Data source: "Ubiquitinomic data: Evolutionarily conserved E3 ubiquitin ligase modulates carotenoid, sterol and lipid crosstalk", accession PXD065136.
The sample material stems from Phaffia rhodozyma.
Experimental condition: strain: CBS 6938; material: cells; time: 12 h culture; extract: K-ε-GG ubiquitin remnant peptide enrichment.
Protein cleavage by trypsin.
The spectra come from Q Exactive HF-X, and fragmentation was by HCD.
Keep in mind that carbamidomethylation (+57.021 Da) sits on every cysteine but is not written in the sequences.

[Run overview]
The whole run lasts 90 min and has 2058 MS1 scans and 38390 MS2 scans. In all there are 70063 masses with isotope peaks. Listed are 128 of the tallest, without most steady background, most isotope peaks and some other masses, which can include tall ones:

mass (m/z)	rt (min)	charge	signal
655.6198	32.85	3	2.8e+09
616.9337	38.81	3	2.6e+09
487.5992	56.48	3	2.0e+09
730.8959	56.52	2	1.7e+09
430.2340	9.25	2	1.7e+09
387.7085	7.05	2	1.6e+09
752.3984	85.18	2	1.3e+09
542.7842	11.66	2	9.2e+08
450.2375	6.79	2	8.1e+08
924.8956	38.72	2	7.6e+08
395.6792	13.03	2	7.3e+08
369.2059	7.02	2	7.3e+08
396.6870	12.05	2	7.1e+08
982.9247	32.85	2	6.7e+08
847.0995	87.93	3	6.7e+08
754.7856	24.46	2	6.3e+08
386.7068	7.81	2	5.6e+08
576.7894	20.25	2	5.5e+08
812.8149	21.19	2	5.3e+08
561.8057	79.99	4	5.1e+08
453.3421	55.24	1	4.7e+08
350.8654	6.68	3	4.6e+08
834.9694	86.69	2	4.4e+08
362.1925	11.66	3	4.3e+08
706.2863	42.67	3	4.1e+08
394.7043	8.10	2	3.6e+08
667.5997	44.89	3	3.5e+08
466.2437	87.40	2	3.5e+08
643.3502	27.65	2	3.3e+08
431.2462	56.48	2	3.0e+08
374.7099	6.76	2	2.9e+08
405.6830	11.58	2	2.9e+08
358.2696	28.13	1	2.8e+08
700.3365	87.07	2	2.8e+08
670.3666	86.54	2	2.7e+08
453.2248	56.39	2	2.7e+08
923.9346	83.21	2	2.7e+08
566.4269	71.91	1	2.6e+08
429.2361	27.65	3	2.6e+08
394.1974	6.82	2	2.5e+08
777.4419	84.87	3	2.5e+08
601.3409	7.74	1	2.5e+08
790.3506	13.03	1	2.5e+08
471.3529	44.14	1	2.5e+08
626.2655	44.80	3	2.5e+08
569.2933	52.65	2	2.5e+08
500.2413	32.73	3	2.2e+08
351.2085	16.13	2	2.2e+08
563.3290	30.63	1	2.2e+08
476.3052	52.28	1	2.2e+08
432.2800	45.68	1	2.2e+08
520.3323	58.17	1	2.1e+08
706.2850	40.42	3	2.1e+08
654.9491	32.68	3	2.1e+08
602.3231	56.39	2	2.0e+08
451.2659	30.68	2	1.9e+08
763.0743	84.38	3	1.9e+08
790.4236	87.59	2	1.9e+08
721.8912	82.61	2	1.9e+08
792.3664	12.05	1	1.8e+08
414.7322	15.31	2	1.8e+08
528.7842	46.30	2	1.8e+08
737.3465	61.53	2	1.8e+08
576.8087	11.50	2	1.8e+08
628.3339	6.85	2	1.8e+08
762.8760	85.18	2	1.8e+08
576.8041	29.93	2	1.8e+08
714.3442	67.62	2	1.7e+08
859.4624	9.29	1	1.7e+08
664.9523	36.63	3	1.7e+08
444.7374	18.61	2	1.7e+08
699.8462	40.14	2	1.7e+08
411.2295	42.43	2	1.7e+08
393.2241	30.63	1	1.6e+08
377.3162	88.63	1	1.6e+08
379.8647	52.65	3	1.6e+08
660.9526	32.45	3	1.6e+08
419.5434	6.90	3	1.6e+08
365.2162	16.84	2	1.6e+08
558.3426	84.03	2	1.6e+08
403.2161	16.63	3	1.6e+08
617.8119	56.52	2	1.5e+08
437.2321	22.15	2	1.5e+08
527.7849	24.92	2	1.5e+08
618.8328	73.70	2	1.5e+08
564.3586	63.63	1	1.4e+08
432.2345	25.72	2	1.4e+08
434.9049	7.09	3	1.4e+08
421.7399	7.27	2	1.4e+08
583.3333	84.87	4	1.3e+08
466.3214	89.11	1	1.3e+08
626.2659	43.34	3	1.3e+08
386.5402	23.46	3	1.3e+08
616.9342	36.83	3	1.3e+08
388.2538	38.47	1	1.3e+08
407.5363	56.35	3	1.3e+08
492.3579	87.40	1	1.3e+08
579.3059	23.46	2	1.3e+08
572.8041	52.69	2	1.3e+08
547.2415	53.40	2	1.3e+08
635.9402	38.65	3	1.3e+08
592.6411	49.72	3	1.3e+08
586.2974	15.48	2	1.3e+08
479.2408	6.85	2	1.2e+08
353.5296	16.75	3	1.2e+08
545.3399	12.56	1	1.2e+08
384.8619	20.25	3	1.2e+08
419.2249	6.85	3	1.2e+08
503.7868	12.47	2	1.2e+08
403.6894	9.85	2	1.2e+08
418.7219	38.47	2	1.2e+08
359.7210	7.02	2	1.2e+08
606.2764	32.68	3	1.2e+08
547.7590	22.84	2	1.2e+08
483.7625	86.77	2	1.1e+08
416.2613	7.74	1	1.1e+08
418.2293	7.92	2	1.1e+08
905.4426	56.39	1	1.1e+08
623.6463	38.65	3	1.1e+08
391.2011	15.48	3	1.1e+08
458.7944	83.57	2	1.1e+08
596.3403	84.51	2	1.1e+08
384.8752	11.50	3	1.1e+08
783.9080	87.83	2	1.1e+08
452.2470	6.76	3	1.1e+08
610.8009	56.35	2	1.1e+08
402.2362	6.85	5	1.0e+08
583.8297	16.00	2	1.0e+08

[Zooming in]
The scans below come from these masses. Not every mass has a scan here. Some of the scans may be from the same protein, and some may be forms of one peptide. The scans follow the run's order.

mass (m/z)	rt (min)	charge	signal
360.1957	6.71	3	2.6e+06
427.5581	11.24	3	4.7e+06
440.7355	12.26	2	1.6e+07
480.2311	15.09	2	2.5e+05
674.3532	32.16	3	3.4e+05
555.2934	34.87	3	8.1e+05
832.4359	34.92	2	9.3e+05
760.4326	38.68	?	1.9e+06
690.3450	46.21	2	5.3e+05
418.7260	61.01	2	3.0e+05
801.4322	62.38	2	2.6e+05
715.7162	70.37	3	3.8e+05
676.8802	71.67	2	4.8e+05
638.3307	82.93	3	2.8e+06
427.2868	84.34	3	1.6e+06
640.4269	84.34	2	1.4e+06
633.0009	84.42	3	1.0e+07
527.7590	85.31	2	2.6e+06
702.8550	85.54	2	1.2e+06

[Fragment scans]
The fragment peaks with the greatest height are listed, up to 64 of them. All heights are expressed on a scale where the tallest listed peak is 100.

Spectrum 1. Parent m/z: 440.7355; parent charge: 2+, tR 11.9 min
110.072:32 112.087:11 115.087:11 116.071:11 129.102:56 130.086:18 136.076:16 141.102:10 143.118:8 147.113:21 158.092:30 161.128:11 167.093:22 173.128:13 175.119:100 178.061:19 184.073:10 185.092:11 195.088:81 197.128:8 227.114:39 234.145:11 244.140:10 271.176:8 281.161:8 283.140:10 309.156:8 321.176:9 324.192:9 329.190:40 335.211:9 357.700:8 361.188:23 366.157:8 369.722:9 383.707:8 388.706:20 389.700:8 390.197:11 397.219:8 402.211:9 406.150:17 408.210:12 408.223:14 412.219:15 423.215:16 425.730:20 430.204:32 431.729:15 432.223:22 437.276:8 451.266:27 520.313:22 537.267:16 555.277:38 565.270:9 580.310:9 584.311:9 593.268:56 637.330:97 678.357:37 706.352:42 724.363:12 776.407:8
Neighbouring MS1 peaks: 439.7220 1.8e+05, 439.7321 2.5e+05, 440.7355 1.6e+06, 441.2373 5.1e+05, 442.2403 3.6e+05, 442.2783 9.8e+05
Likeliest peptide: SRGEYLR, probability 99%
From: 60s ribosomal protein l17 l23 (A0A0F7SFQ5, Phaffia rhodozyma)
Matched peaks: {"175.119": "y1", "637.330": "y5", "593.268": "b5", "706.352": "b6", "227.114": "b2-NH3", "678.357": "a6", "430.204": "b4", "158.092": "y1-NH3", "451.266": "y3", "432.223": "precursor-NH3++", "388.706": "y6-NH3++", "136.076": "Imm-Y", "431.729": "precursor-H2O++", "112.087": "Imm-R-NH3", "244.140": "b2", "402.211": "a4", "580.310": "y4", "565.270": "a5", "271.176": "y2-NH3", "776.407": "y6-NH3", "397.219": "y6++"}

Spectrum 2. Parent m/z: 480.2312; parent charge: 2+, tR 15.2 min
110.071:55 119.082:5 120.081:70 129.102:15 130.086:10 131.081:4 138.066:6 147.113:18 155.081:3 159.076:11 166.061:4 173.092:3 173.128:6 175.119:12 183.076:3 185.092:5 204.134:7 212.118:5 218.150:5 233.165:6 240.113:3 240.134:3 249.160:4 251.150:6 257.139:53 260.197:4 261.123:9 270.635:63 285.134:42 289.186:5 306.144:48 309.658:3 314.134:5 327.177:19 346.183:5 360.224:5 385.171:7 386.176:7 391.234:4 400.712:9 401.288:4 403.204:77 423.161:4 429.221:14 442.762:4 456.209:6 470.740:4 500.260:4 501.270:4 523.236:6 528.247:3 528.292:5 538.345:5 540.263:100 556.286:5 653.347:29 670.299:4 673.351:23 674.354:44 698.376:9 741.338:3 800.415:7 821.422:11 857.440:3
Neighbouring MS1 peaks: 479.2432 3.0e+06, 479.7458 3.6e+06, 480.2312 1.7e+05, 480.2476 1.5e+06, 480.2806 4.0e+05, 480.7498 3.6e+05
Likeliest peptide: TCCHLIR, probability 55%
From: Rab6 GTPase activator GAPCenA and related TBC domain proteins (A0A0F7SX74, Phaffia rhodozyma), if the peptide is right
Matched peaks: {"110.071": "Imm-H", "175.119": "y1", "698.376": "y5", "538.345": "y4", "401.288": "y3"}

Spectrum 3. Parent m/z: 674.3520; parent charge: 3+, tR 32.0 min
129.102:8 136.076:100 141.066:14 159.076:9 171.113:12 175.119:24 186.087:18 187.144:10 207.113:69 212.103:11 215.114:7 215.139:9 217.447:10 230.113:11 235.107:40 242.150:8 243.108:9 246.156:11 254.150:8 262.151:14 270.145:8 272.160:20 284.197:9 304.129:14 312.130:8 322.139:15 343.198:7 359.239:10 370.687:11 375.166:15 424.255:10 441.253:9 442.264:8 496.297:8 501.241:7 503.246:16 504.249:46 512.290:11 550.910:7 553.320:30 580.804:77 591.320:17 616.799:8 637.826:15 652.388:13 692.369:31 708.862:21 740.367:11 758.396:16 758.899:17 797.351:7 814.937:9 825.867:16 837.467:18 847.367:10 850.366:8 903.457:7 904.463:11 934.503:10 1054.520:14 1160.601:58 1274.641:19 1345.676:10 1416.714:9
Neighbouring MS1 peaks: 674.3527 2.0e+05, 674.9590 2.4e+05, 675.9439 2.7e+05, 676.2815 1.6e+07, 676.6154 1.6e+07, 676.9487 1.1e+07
Likeliest peptide: YASALVAANPEK(+114.04)TSK(+114.04)SR, probability 50%
From: 60s ribosomal protein l17 l23 (A0A0F7SFQ5, Phaffia rhodozyma), if the peptide is right
Matched peaks: {"136.076": "Imm-Y", "580.804": "y8++", "207.113": "a2", "1160.601": "y8", "235.107": "b2", "692.369": "y5", "175.119": "y1", "708.862": "y11++", "272.160": "int SAL", "1274.641": "y9", "186.087": "int AN", "758.899": "y12++ 13C", "591.320": "y4", "758.396": "y12++", "375.166": "b4-H2O", "637.826": "y9++", "322.139": "b3", "262.151": "y2", "141.066": "int AS-H2O", "304.129": "b3-H2O", "171.113": "int VA", "230.113": "int ASA", "212.103": "int NP", "1345.676": "y10", "934.503": "y6", "1416.714": "y11", "159.076": "int AS", "284.197": "int ALV", "814.937": "y13++", "242.150": "int VAA", "254.150": "int SAL-H2O", "343.198": "int ASAL"}

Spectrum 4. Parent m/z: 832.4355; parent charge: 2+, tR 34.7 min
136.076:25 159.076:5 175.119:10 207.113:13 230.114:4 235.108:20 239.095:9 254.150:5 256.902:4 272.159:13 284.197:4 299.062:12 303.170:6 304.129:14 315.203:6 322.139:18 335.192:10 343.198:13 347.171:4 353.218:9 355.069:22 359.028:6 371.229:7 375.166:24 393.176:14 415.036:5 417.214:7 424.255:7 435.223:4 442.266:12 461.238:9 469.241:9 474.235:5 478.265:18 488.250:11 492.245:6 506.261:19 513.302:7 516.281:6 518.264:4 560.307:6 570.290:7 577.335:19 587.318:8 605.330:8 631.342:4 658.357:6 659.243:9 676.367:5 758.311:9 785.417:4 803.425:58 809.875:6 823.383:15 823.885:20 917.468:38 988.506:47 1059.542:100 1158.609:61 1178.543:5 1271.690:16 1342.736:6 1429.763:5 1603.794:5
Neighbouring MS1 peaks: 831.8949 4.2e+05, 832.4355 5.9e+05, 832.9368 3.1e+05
Likeliest peptide: YASALVAANPEK(+114.04)TSK, probability 98%
From: 60s ribosomal protein l17 l23 (A0A0F7SFQ5, Phaffia rhodozyma)
Matched peaks: {"1059.542": "y9", "1158.609": "y10", "803.425": "y6", "988.506": "y8", "917.468": "y7", "136.076": "Imm-Y", "375.166": "b4-H2O", "235.108": "b2", "577.335": "y4", "506.261": "b5", "322.139": "b3", "478.265": "a5", "1271.690": "y11", "393.176": "b4", "304.129": "b3-H2O", "272.159": "int SAL", "343.198": "int ASAL", "207.113": "a2", "488.250": "b5-H2O", "335.192": "y3", "469.241": "int PEK(+114.04)", "605.330": "b6", "587.318": "b6-H2O", "371.229": "int SALV", "570.290": "int PEK(+114.04)T", "1342.736": "y12", "658.357": "b7-H2O", "560.307": "y4-NH3", "254.150": "int SAL-H2O", "1429.763": "y13", "676.367": "b7", "159.076": "int AS", "284.197": "int ALV", "230.114": "int ASA", "785.417": "y6-H2O"}

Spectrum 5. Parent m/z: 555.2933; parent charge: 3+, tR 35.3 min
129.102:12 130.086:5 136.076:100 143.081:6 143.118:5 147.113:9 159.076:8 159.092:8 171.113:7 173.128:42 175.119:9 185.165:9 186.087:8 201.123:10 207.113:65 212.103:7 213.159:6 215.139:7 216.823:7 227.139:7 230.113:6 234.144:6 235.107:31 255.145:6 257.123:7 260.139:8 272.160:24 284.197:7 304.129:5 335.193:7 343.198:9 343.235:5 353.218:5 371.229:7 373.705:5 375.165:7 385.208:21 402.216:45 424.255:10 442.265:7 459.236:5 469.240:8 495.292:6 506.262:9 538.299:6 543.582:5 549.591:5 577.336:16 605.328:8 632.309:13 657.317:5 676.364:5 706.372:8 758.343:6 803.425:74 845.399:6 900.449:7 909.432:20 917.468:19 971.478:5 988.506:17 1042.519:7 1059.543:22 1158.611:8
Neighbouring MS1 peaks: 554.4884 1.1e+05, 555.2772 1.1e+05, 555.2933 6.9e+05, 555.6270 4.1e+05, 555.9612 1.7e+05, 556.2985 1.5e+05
Same neutral mass as scan 4, at another charge. The peaks in common include scan 4's b7, y3, y4, y6, y7, y8, y9 and y10.
Likeliest peptide: YASALVAANPEK(+114.04)TSK, probability 99%
From: 60s ribosomal protein l17 l23 (A0A0F7SFQ5, Phaffia rhodozyma)
Matched peaks: {"136.076": "Imm-Y", "803.425": "y6", "207.113": "a2", "402.216": "y6++", "235.107": "b2", "272.160": "int SAL", "1059.543": "y9", "917.468": "y7", "988.506": "y8", "577.336": "y4", "129.102": "y1-H2O", "185.165": "int LV-CO", "343.198": "int ASAL", "147.113": "y1", "506.262": "b5", "605.328": "b6", "706.372": "y5", "469.240": "int PEK(+114.04)", "159.076": "int AS", "186.087": "int AN", "1158.611": "y10", "171.113": "int VA", "212.103": "int NP", "1042.519": "y9-NH3", "257.123": "int AAN", "335.193": "y3", "900.449": "y7-NH3", "375.165": "b4-H2O", "371.229": "int SALV", "284.197": "int ALV", "230.113": "int ASA", "143.081": "int AA", "213.159": "int LV", "234.144": "y2", "143.118": "int VA-CO", "459.236": "y7++", "304.129": "b3-H2O", "657.317": "int PEK(+114.04)TS", "971.478": "y8-NH3", "676.364": "b7", "130.086": "y1-NH3"}

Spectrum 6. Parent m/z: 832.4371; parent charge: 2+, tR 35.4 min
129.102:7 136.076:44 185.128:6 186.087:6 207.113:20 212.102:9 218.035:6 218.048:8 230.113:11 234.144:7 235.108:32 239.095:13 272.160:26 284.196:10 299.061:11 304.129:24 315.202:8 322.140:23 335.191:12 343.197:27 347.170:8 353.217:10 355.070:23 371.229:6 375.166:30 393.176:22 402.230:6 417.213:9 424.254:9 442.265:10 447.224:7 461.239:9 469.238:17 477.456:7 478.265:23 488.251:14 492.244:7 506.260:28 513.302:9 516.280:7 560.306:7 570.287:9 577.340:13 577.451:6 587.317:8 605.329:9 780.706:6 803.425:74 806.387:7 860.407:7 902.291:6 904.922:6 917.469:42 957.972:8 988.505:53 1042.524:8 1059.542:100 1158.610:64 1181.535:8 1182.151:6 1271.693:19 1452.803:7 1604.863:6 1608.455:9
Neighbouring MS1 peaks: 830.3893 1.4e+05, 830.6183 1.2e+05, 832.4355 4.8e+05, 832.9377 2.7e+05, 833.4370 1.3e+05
The same neutral mass as scan 5, in a different charge state and at about the same time. The peaks in common include that scan's b6, y2, y3, y6, y7, y8, y9 and y10.
Likeliest peptide: YASALVAANPEK(+114.04)TSK, probability 99%
From: 60s ribosomal protein l17 l23 (A0A0F7SFQ5, Phaffia rhodozyma)
Matched peaks: {"1059.542": "y9", "803.425": "y6", "1158.610": "y10", "988.505": "y8", "136.076": "Imm-Y", "917.469": "y7", "235.108": "b2", "375.166": "b4-H2O", "506.260": "b5", "343.197": "int ASAL", "272.160": "int SAL", "304.129": "b3-H2O", "478.265": "a5", "322.140": "b3", "393.176": "b4", "207.113": "a2", "1271.693": "y11", "469.238": "int PEK(+114.04)", "488.251": "b5-H2O", "335.191": "y3", "230.113": "int ASA", "284.196": "int ALV", "212.102": "int NP", "570.287": "int PEK(+114.04)T", "605.329": "b6", "587.317": "b6-H2O", "1042.524": "y9-NH3", "129.102": "y1-H2O", "234.144": "y2", "560.306": "y4-NH3", "371.229": "int SALV", "185.128": "int AL", "186.087": "int AN"}

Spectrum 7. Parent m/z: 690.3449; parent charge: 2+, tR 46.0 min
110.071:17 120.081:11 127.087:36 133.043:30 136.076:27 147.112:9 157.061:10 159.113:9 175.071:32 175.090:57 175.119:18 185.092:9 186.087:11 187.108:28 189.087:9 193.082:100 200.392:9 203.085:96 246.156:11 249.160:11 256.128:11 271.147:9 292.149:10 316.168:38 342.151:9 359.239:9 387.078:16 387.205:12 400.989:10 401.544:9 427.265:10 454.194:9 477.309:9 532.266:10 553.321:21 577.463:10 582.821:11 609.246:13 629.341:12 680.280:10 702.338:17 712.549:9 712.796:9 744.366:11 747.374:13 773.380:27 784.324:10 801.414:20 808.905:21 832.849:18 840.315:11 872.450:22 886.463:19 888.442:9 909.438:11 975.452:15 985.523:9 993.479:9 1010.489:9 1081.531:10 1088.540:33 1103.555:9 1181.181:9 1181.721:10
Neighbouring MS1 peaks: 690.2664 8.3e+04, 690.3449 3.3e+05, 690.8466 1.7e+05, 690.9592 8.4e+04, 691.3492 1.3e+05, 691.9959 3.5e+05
Likeliest peptide: AMIAK(+114.04)DSSGLVSS, probability 99%
From: Putative Ig (A0A0F7SHW8, Phaffia rhodozyma)
Matched peaks: {"193.082": "y2", "203.085": "b2", "175.090": "a2", "316.168": "b3", "1088.540": "b10", "175.071": "y2-H2O", "975.452": "b9", "387.205": "b4", "629.341": "b5", "744.366": "b6", "292.149": "y3", "427.265": "int IAK(+114.04)", "993.479": "y9"}

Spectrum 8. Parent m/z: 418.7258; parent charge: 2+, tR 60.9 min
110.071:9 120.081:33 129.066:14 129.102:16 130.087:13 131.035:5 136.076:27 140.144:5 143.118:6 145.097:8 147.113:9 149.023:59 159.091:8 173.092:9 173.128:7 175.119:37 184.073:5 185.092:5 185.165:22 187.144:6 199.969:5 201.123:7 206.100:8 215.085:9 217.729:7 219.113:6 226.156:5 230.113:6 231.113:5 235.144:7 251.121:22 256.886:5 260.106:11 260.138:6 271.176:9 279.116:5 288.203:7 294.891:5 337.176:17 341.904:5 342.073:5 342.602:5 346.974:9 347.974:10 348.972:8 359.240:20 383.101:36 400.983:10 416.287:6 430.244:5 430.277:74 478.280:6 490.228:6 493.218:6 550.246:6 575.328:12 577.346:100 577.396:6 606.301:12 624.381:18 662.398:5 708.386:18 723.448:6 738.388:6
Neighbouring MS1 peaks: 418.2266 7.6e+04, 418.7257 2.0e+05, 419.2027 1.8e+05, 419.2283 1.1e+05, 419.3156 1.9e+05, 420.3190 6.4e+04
Likeliest peptide: GAMFAALR, probability 99%
From: Predicted tRNA-splicing endonuclease subunit (A0A0F7SIW3, Phaffia rhodozyma)
Matched peaks: {"577.346": "y5", "430.277": "y4", "175.119": "y1", "120.081": "Imm-F", "359.240": "y3", "708.386": "y6", "129.066": "b2", "260.106": "b3", "271.176": "y2-NH3", "288.203": "y2"}

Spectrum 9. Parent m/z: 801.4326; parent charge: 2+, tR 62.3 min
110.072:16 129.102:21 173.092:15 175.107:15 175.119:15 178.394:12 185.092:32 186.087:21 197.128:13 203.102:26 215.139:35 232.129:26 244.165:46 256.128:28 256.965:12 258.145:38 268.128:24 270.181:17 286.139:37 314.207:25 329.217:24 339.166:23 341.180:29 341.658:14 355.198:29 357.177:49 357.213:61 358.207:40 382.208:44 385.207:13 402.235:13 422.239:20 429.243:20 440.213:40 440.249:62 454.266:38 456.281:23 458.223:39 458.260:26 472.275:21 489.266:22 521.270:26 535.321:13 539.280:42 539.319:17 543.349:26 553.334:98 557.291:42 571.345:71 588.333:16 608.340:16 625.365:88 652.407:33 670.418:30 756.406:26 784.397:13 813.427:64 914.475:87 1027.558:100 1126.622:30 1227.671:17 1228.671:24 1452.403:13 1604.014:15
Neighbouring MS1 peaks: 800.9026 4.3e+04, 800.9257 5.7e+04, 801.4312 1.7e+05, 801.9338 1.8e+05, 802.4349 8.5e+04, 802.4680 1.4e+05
Likeliest peptide: TTTATVITGMPVANPK, probability 99%
From: Autophagy-related protein 11 (A0A0F7SK89, Phaffia rhodozyma)
Matched peaks: {"1027.558": "y10", "625.365": "y6", "914.475": "y9", "813.427": "y8", "357.177": "b4-H2O", "244.165": "y2", "382.208": "int PVAN", "557.291": "b6-H2O", "358.207": "y3", "458.223": "b5-H2O", "286.139": "b3-H2O", "185.092": "b2-H2O", "1126.622": "y11", "341.180": "y3-NH3", "756.406": "y7", "203.102": "b2", "314.207": "int TVI", "1228.671": "y12 13C", "129.102": "y1-H2O", "429.243": "y4", "1227.671": "y12", "608.340": "y6-NH3", "175.107": "a2"}

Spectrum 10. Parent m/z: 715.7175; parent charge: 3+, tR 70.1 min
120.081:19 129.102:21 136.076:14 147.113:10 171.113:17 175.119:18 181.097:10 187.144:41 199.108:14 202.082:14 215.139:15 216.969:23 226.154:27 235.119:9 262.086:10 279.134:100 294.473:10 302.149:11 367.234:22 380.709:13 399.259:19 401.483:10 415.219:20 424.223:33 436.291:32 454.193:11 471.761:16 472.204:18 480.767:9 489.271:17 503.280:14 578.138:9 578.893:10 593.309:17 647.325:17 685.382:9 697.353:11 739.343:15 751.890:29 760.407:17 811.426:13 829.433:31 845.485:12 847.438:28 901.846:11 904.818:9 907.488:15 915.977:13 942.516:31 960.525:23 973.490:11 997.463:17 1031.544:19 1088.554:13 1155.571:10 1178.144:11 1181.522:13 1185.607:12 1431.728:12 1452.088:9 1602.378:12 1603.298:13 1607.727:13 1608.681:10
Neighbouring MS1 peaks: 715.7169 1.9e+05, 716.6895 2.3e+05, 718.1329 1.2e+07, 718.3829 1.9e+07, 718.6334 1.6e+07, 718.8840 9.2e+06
Likeliest peptide: TISHAHLSLPTASDPKPLPY, probability 99%
From: Predicted tRNA-splicing endonuclease subunit (A0A0F7SIW3, Phaffia rhodozyma)
Matched peaks: {"279.134": "y2", "187.144": "a2", "424.223": "b8++", "436.291": "int PKPL", "942.516": "b9-H2O", "829.433": "y7", "847.438": "b8", "226.154": "int PK", "960.525": "b9", "415.219": "y7++", "472.204": "int PTASD", "489.271": "y4", "593.309": "y11++", "760.407": "b7", "171.113": "int PT-CO", "647.325": "b6", "471.761": "b9-H2O++", "215.139": "b2", "199.108": "int PT", "136.076": "Imm-Y", "1088.554": "y10", "380.709": "b7++", "811.426": "y7-H2O", "1185.607": "y11", "1431.728": "b14", "181.097": "int PT-H2O", "480.767": "b9++"}

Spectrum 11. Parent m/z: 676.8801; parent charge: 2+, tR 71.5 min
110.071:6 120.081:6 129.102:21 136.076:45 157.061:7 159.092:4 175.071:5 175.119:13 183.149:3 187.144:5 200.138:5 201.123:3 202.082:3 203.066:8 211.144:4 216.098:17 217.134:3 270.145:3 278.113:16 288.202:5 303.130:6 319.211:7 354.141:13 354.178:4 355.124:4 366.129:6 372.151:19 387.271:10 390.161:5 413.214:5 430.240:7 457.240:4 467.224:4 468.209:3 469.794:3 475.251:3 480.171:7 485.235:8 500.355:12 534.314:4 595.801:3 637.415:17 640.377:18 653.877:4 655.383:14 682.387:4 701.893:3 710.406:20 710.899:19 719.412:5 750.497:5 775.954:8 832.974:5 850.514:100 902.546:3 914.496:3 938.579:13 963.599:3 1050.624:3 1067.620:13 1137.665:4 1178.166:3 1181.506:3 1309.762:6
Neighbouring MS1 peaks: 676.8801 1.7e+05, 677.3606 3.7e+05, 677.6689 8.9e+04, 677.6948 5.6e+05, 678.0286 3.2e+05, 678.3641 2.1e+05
Likeliest peptide: TNSSIPIPIPASR, probability 99%
From: Autophagy-related protein 11 (A0A0F7SK89, Phaffia rhodozyma)
Matched peaks: {"850.514": "y8", "372.151": "b4-H2O", "640.377": "y6", "216.098": "b2", "175.119": "y1", "485.235": "b5-H2O", "430.240": "y4", "303.130": "b3", "413.214": "y4-NH3", "390.161": "b4", "1137.665": "y11", "1050.624": "y10", "963.599": "y9"}

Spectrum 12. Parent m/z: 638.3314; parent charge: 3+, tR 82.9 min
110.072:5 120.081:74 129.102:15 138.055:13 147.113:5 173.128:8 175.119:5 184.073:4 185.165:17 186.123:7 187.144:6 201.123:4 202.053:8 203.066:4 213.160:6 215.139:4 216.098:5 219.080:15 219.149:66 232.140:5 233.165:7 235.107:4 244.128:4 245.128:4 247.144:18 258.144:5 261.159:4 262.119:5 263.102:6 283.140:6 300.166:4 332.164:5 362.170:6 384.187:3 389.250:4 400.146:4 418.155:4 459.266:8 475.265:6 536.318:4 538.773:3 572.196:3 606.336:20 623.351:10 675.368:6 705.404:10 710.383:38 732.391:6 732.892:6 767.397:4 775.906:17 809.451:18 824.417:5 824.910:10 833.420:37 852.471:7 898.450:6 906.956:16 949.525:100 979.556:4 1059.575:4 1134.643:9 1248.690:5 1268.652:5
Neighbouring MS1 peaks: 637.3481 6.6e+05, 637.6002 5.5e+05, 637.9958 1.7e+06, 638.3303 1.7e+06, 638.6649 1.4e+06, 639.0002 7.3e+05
Likeliest peptide: AM(+15.99)IAK(+114.04)DSSGLVSSFLTR, probability 99%
From: Putative Ig (A0A0F7SHW8, Phaffia rhodozyma)
Matched peaks: {"120.081": "Imm-F", "710.383": "y6", "809.451": "y7", "219.080": "b2", "623.351": "y5", "186.123": "y3-H2O++", "175.119": "y1", "258.144": "int SGL", "1268.652": "y12", "332.164": "b3", "979.556": "y9", "389.250": "y3", "536.318": "y4"}
Probable co-eluting peptide: VFDSNTNGKPFVFNLGR, charge 3, m/z 638.00; its peaks: y2 232.140, b2 247.144, b3 362.170, y4 459.266, y5 606.336, y6 705.404, y7 852.471, y8 949.525, y10 1134.643, y11 1248.690

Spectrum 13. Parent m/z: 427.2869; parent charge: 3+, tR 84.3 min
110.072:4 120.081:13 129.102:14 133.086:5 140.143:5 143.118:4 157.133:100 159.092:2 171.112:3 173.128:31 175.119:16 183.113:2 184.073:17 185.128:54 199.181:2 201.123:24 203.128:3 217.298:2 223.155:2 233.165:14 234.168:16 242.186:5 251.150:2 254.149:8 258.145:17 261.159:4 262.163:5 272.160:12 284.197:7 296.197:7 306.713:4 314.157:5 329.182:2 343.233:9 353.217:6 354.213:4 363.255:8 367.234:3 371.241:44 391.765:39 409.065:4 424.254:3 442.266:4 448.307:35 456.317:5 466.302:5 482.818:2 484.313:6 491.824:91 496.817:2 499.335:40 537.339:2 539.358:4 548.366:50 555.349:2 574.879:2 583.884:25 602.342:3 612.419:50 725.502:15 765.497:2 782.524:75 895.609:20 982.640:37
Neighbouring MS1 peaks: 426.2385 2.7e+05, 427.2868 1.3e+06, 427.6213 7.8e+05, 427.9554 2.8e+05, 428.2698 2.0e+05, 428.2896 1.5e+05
Likeliest peptide: LAISLGLLKPVR, probability 99%
From: Predicted tRNA-splicing endonuclease subunit (A0A0F7SIW3, Phaffia rhodozyma)
Matched peaks: {"157.133": "a2", "491.824": "y9++", "782.524": "y7", "185.128": "b2", "612.419": "y5", "548.366": "y10++", "371.241": "y3", "499.335": "y4", "391.765": "y7++", "982.640": "y9", "448.307": "y8++", "173.128": "int IS-CO", "583.884": "y11++", "201.123": "int IS", "895.609": "y8", "258.145": "int SLG", "175.119": "y1", "725.502": "y6", "272.160": "int AIS", "254.149": "int AIS-H2O", "363.255": "y6++", "284.197": "int LGL", "242.186": "int LK", "354.213": "y3-NH3", "539.358": "y10-H2O++", "143.118": "int LG-CO", "306.713": "y5++", "171.112": "int LG", "367.234": "b4-H2O", "555.349": "b6", "765.497": "y7-NH3", "537.339": "b6-H2O", "183.113": "int IS-H2O", "574.879": "y11-H2O++", "482.818": "y9-H2O++"}

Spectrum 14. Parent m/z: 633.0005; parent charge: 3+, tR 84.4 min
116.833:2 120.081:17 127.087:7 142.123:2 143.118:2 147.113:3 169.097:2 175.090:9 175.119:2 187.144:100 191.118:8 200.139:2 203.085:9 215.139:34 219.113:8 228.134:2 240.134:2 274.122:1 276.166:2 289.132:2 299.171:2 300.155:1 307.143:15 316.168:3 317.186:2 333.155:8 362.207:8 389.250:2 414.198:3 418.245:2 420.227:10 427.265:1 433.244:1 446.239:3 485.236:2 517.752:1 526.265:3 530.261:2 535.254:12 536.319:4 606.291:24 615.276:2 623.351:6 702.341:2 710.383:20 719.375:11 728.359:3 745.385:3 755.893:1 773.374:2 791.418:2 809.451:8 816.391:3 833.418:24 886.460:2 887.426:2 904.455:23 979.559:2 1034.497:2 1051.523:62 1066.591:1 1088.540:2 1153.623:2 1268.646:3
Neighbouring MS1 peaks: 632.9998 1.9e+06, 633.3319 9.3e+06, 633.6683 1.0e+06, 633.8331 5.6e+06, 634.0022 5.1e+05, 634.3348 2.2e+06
Against scan 12, the neutral mass is about 15.99 Da lighter. Shared peaks include that scan's y1, y3, y4, y5, y6, y7, y9 and y12. Moved by the same mass: scan 12's b2 to 203.085, b3 to 316.168.
Likeliest peptide: AMIAK(+114.04)DSSGLVSSFLTR, probability 99%
From: Putative Ig (A0A0F7SHW8, Phaffia rhodozyma)
Matched peaks: {"710.383": "y6", "120.081": "Imm-F", "203.085": "b2", "175.090": "a2", "809.451": "y7", "623.351": "y5", "536.319": "y4", "1268.646": "y12", "316.168": "b3", "979.559": "y9", "389.250": "y3", "1153.623": "y11", "175.119": "y1", "1088.540": "b10", "276.166": "y2", "791.418": "y14++", "1066.591": "y10", "427.265": "int IAK(+114.04)", "755.893": "y13++"}
Probable co-eluting peptide: TIFANLADICK, charge 2, m/z 633.33; its peaks: y1 147.113, b2 215.139, y2 307.143, b3 362.207, y3 420.227, b4 433.244, y4 535.254, y5 606.291, y6 719.375, y7 833.418, y8 904.455, y9 1051.523

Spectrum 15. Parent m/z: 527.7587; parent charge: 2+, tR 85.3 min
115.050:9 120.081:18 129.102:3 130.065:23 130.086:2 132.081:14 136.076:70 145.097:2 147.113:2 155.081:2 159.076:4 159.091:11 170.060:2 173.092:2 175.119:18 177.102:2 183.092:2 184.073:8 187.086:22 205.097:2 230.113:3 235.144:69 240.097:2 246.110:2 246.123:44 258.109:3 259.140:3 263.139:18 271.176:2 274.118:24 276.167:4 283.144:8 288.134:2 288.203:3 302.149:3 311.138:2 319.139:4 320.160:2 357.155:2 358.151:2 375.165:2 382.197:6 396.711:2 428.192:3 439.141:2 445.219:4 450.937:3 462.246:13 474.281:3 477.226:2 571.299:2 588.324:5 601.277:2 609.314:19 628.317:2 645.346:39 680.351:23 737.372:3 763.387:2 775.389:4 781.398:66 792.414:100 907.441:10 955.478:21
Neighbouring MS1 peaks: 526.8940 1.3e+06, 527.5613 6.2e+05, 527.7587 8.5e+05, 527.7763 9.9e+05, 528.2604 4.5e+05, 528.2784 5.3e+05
Likeliest peptide: SWTAFWTR, probability 99%
From: Predicted tRNA-splicing endonuclease subunit (A0A0F7SIW3, Phaffia rhodozyma)
Matched peaks: {"781.398": "y6", "246.123": "a2", "274.118": "b2", "680.351": "y5", "609.314": "y4", "175.119": "y1", "120.081": "Imm-F", "462.246": "y3", "159.091": "Imm-W", "382.197": "y6-H2O++", "276.167": "y2", "445.219": "y3-NH3", "428.192": "b4-H2O", "259.140": "y2-NH3", "302.149": "int TAF-H2O", "357.155": "b3-H2O", "320.160": "int TAF", "763.387": "y6-H2O", "375.165": "b3"}
Probable co-eluting peptide: VYFGNWLR, charge 2, m/z 527.78; its peaks: b2 263.139, y2 288.203, y3 474.281, y4 588.324, y5 645.346, y6 792.414, y7 955.478

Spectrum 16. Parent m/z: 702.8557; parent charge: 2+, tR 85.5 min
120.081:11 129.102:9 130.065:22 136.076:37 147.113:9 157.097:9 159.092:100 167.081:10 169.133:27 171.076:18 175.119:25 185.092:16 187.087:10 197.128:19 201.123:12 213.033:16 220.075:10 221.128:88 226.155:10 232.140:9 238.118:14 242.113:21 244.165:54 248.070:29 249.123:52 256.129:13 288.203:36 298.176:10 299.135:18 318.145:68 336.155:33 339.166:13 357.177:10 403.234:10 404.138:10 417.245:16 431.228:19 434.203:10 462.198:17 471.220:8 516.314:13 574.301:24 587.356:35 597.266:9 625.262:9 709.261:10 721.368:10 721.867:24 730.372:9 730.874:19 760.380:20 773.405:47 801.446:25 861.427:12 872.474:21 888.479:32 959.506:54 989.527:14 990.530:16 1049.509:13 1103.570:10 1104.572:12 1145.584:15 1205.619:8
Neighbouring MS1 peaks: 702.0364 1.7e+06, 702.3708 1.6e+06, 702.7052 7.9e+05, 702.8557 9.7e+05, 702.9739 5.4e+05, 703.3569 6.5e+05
Likeliest peptide: STAWSVWNQLGR, probability 99%
From: Predicted tRNA-splicing endonuclease subunit (A0A0F7SIW3, Phaffia rhodozyma)
Matched peaks: {"159.092": "Imm-W", "959.506": "y8", "773.405": "y6", "175.119": "y1", "242.113": "b3-H2O", "872.474": "y7", "171.076": "b2-H2O", "1145.584": "y9", "232.140": "y2"}

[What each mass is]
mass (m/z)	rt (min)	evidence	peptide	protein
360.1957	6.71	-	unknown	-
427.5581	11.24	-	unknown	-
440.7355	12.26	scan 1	SRGEYLR	60s ribosomal protein l17 l23 (A0A0F7SFQ5)
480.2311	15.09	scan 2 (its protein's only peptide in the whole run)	TCCHLIR (uncertain)	Rab6 GTPase activator GAPCenA and related TBC domain proteins (A0A0F7SX74), if the peptide is right (rests on one peptide)
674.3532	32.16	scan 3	YASALVAANPEK(+114.04)TSK(+114.04)SR (uncertain)	60s ribosomal protein l17 l23 (A0A0F7SFQ5), if the peptide is right
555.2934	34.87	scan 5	YASALVAANPEK(+114.04)TSK	60s ribosomal protein l17 l23 (A0A0F7SFQ5)
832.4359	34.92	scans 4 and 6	YASALVAANPEK(+114.04)TSK	60s ribosomal protein l17 l23 (A0A0F7SFQ5)
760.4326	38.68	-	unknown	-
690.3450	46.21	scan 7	AMIAK(+114.04)DSSGLVSS	Putative Ig (A0A0F7SHW8)
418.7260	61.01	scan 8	GAMFAALR	Predicted tRNA-splicing endonuclease subunit (A0A0F7SIW3)
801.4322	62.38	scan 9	TTTATVITGMPVANPK	Autophagy-related protein 11 (A0A0F7SK89)
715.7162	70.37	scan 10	TISHAHLSLPTASDPKPLPY	Predicted tRNA-splicing endonuclease subunit (A0A0F7SIW3)
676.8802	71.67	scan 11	TNSSIPIPIPASR	Autophagy-related protein 11 (A0A0F7SK89)
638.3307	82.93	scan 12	AM(+15.99)IAK(+114.04)DSSGLVSSFLTR	Putative Ig (A0A0F7SHW8)
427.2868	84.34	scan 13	LAISLGLLKPVR	Predicted tRNA-splicing endonuclease subunit (A0A0F7SIW3)
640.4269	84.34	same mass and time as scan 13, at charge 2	LAISLGLLKPVR	Predicted tRNA-splicing endonuclease subunit (A0A0F7SIW3)
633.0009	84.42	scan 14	AMIAK(+114.04)DSSGLVSSFLTR	Putative Ig (A0A0F7SHW8)
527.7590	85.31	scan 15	SWTAFWTR	Predicted tRNA-splicing endonuclease subunit (A0A0F7SIW3)
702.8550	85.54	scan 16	STAWSVWNQLGR	Predicted tRNA-splicing endonuclease subunit (A0A0F7SIW3)

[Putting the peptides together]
- Scans 1, 4, 5 and 6: 2 peptides of 60s ribosomal protein l17 l23 (A0A0F7SFQ5, Phaffia rhodozyma). These scans cover residues 235-256 of its 414 residues. Scan 3 may belong here too.
- Scans 7, 12 and 14: 2 peptides of Putative Ig (A0A0F7SHW8, Phaffia rhodozyma). These scans cover residues 622-638 of its 1043 residues.
- Scans 8, 10, 13, 15 and 16: 5 peptides of Predicted tRNA-splicing endonuclease subunit (A0A0F7SIW3, Phaffia rhodozyma). These scans cover residues 97-104, 113-132, 295-314 and 466-477 of its 593 residues.
- Scans 9 and 11: 2 peptides of Autophagy-related protein 11 (A0A0F7SK89, Phaffia rhodozyma). These scans cover residues 1084-1112 of its 1255 residues.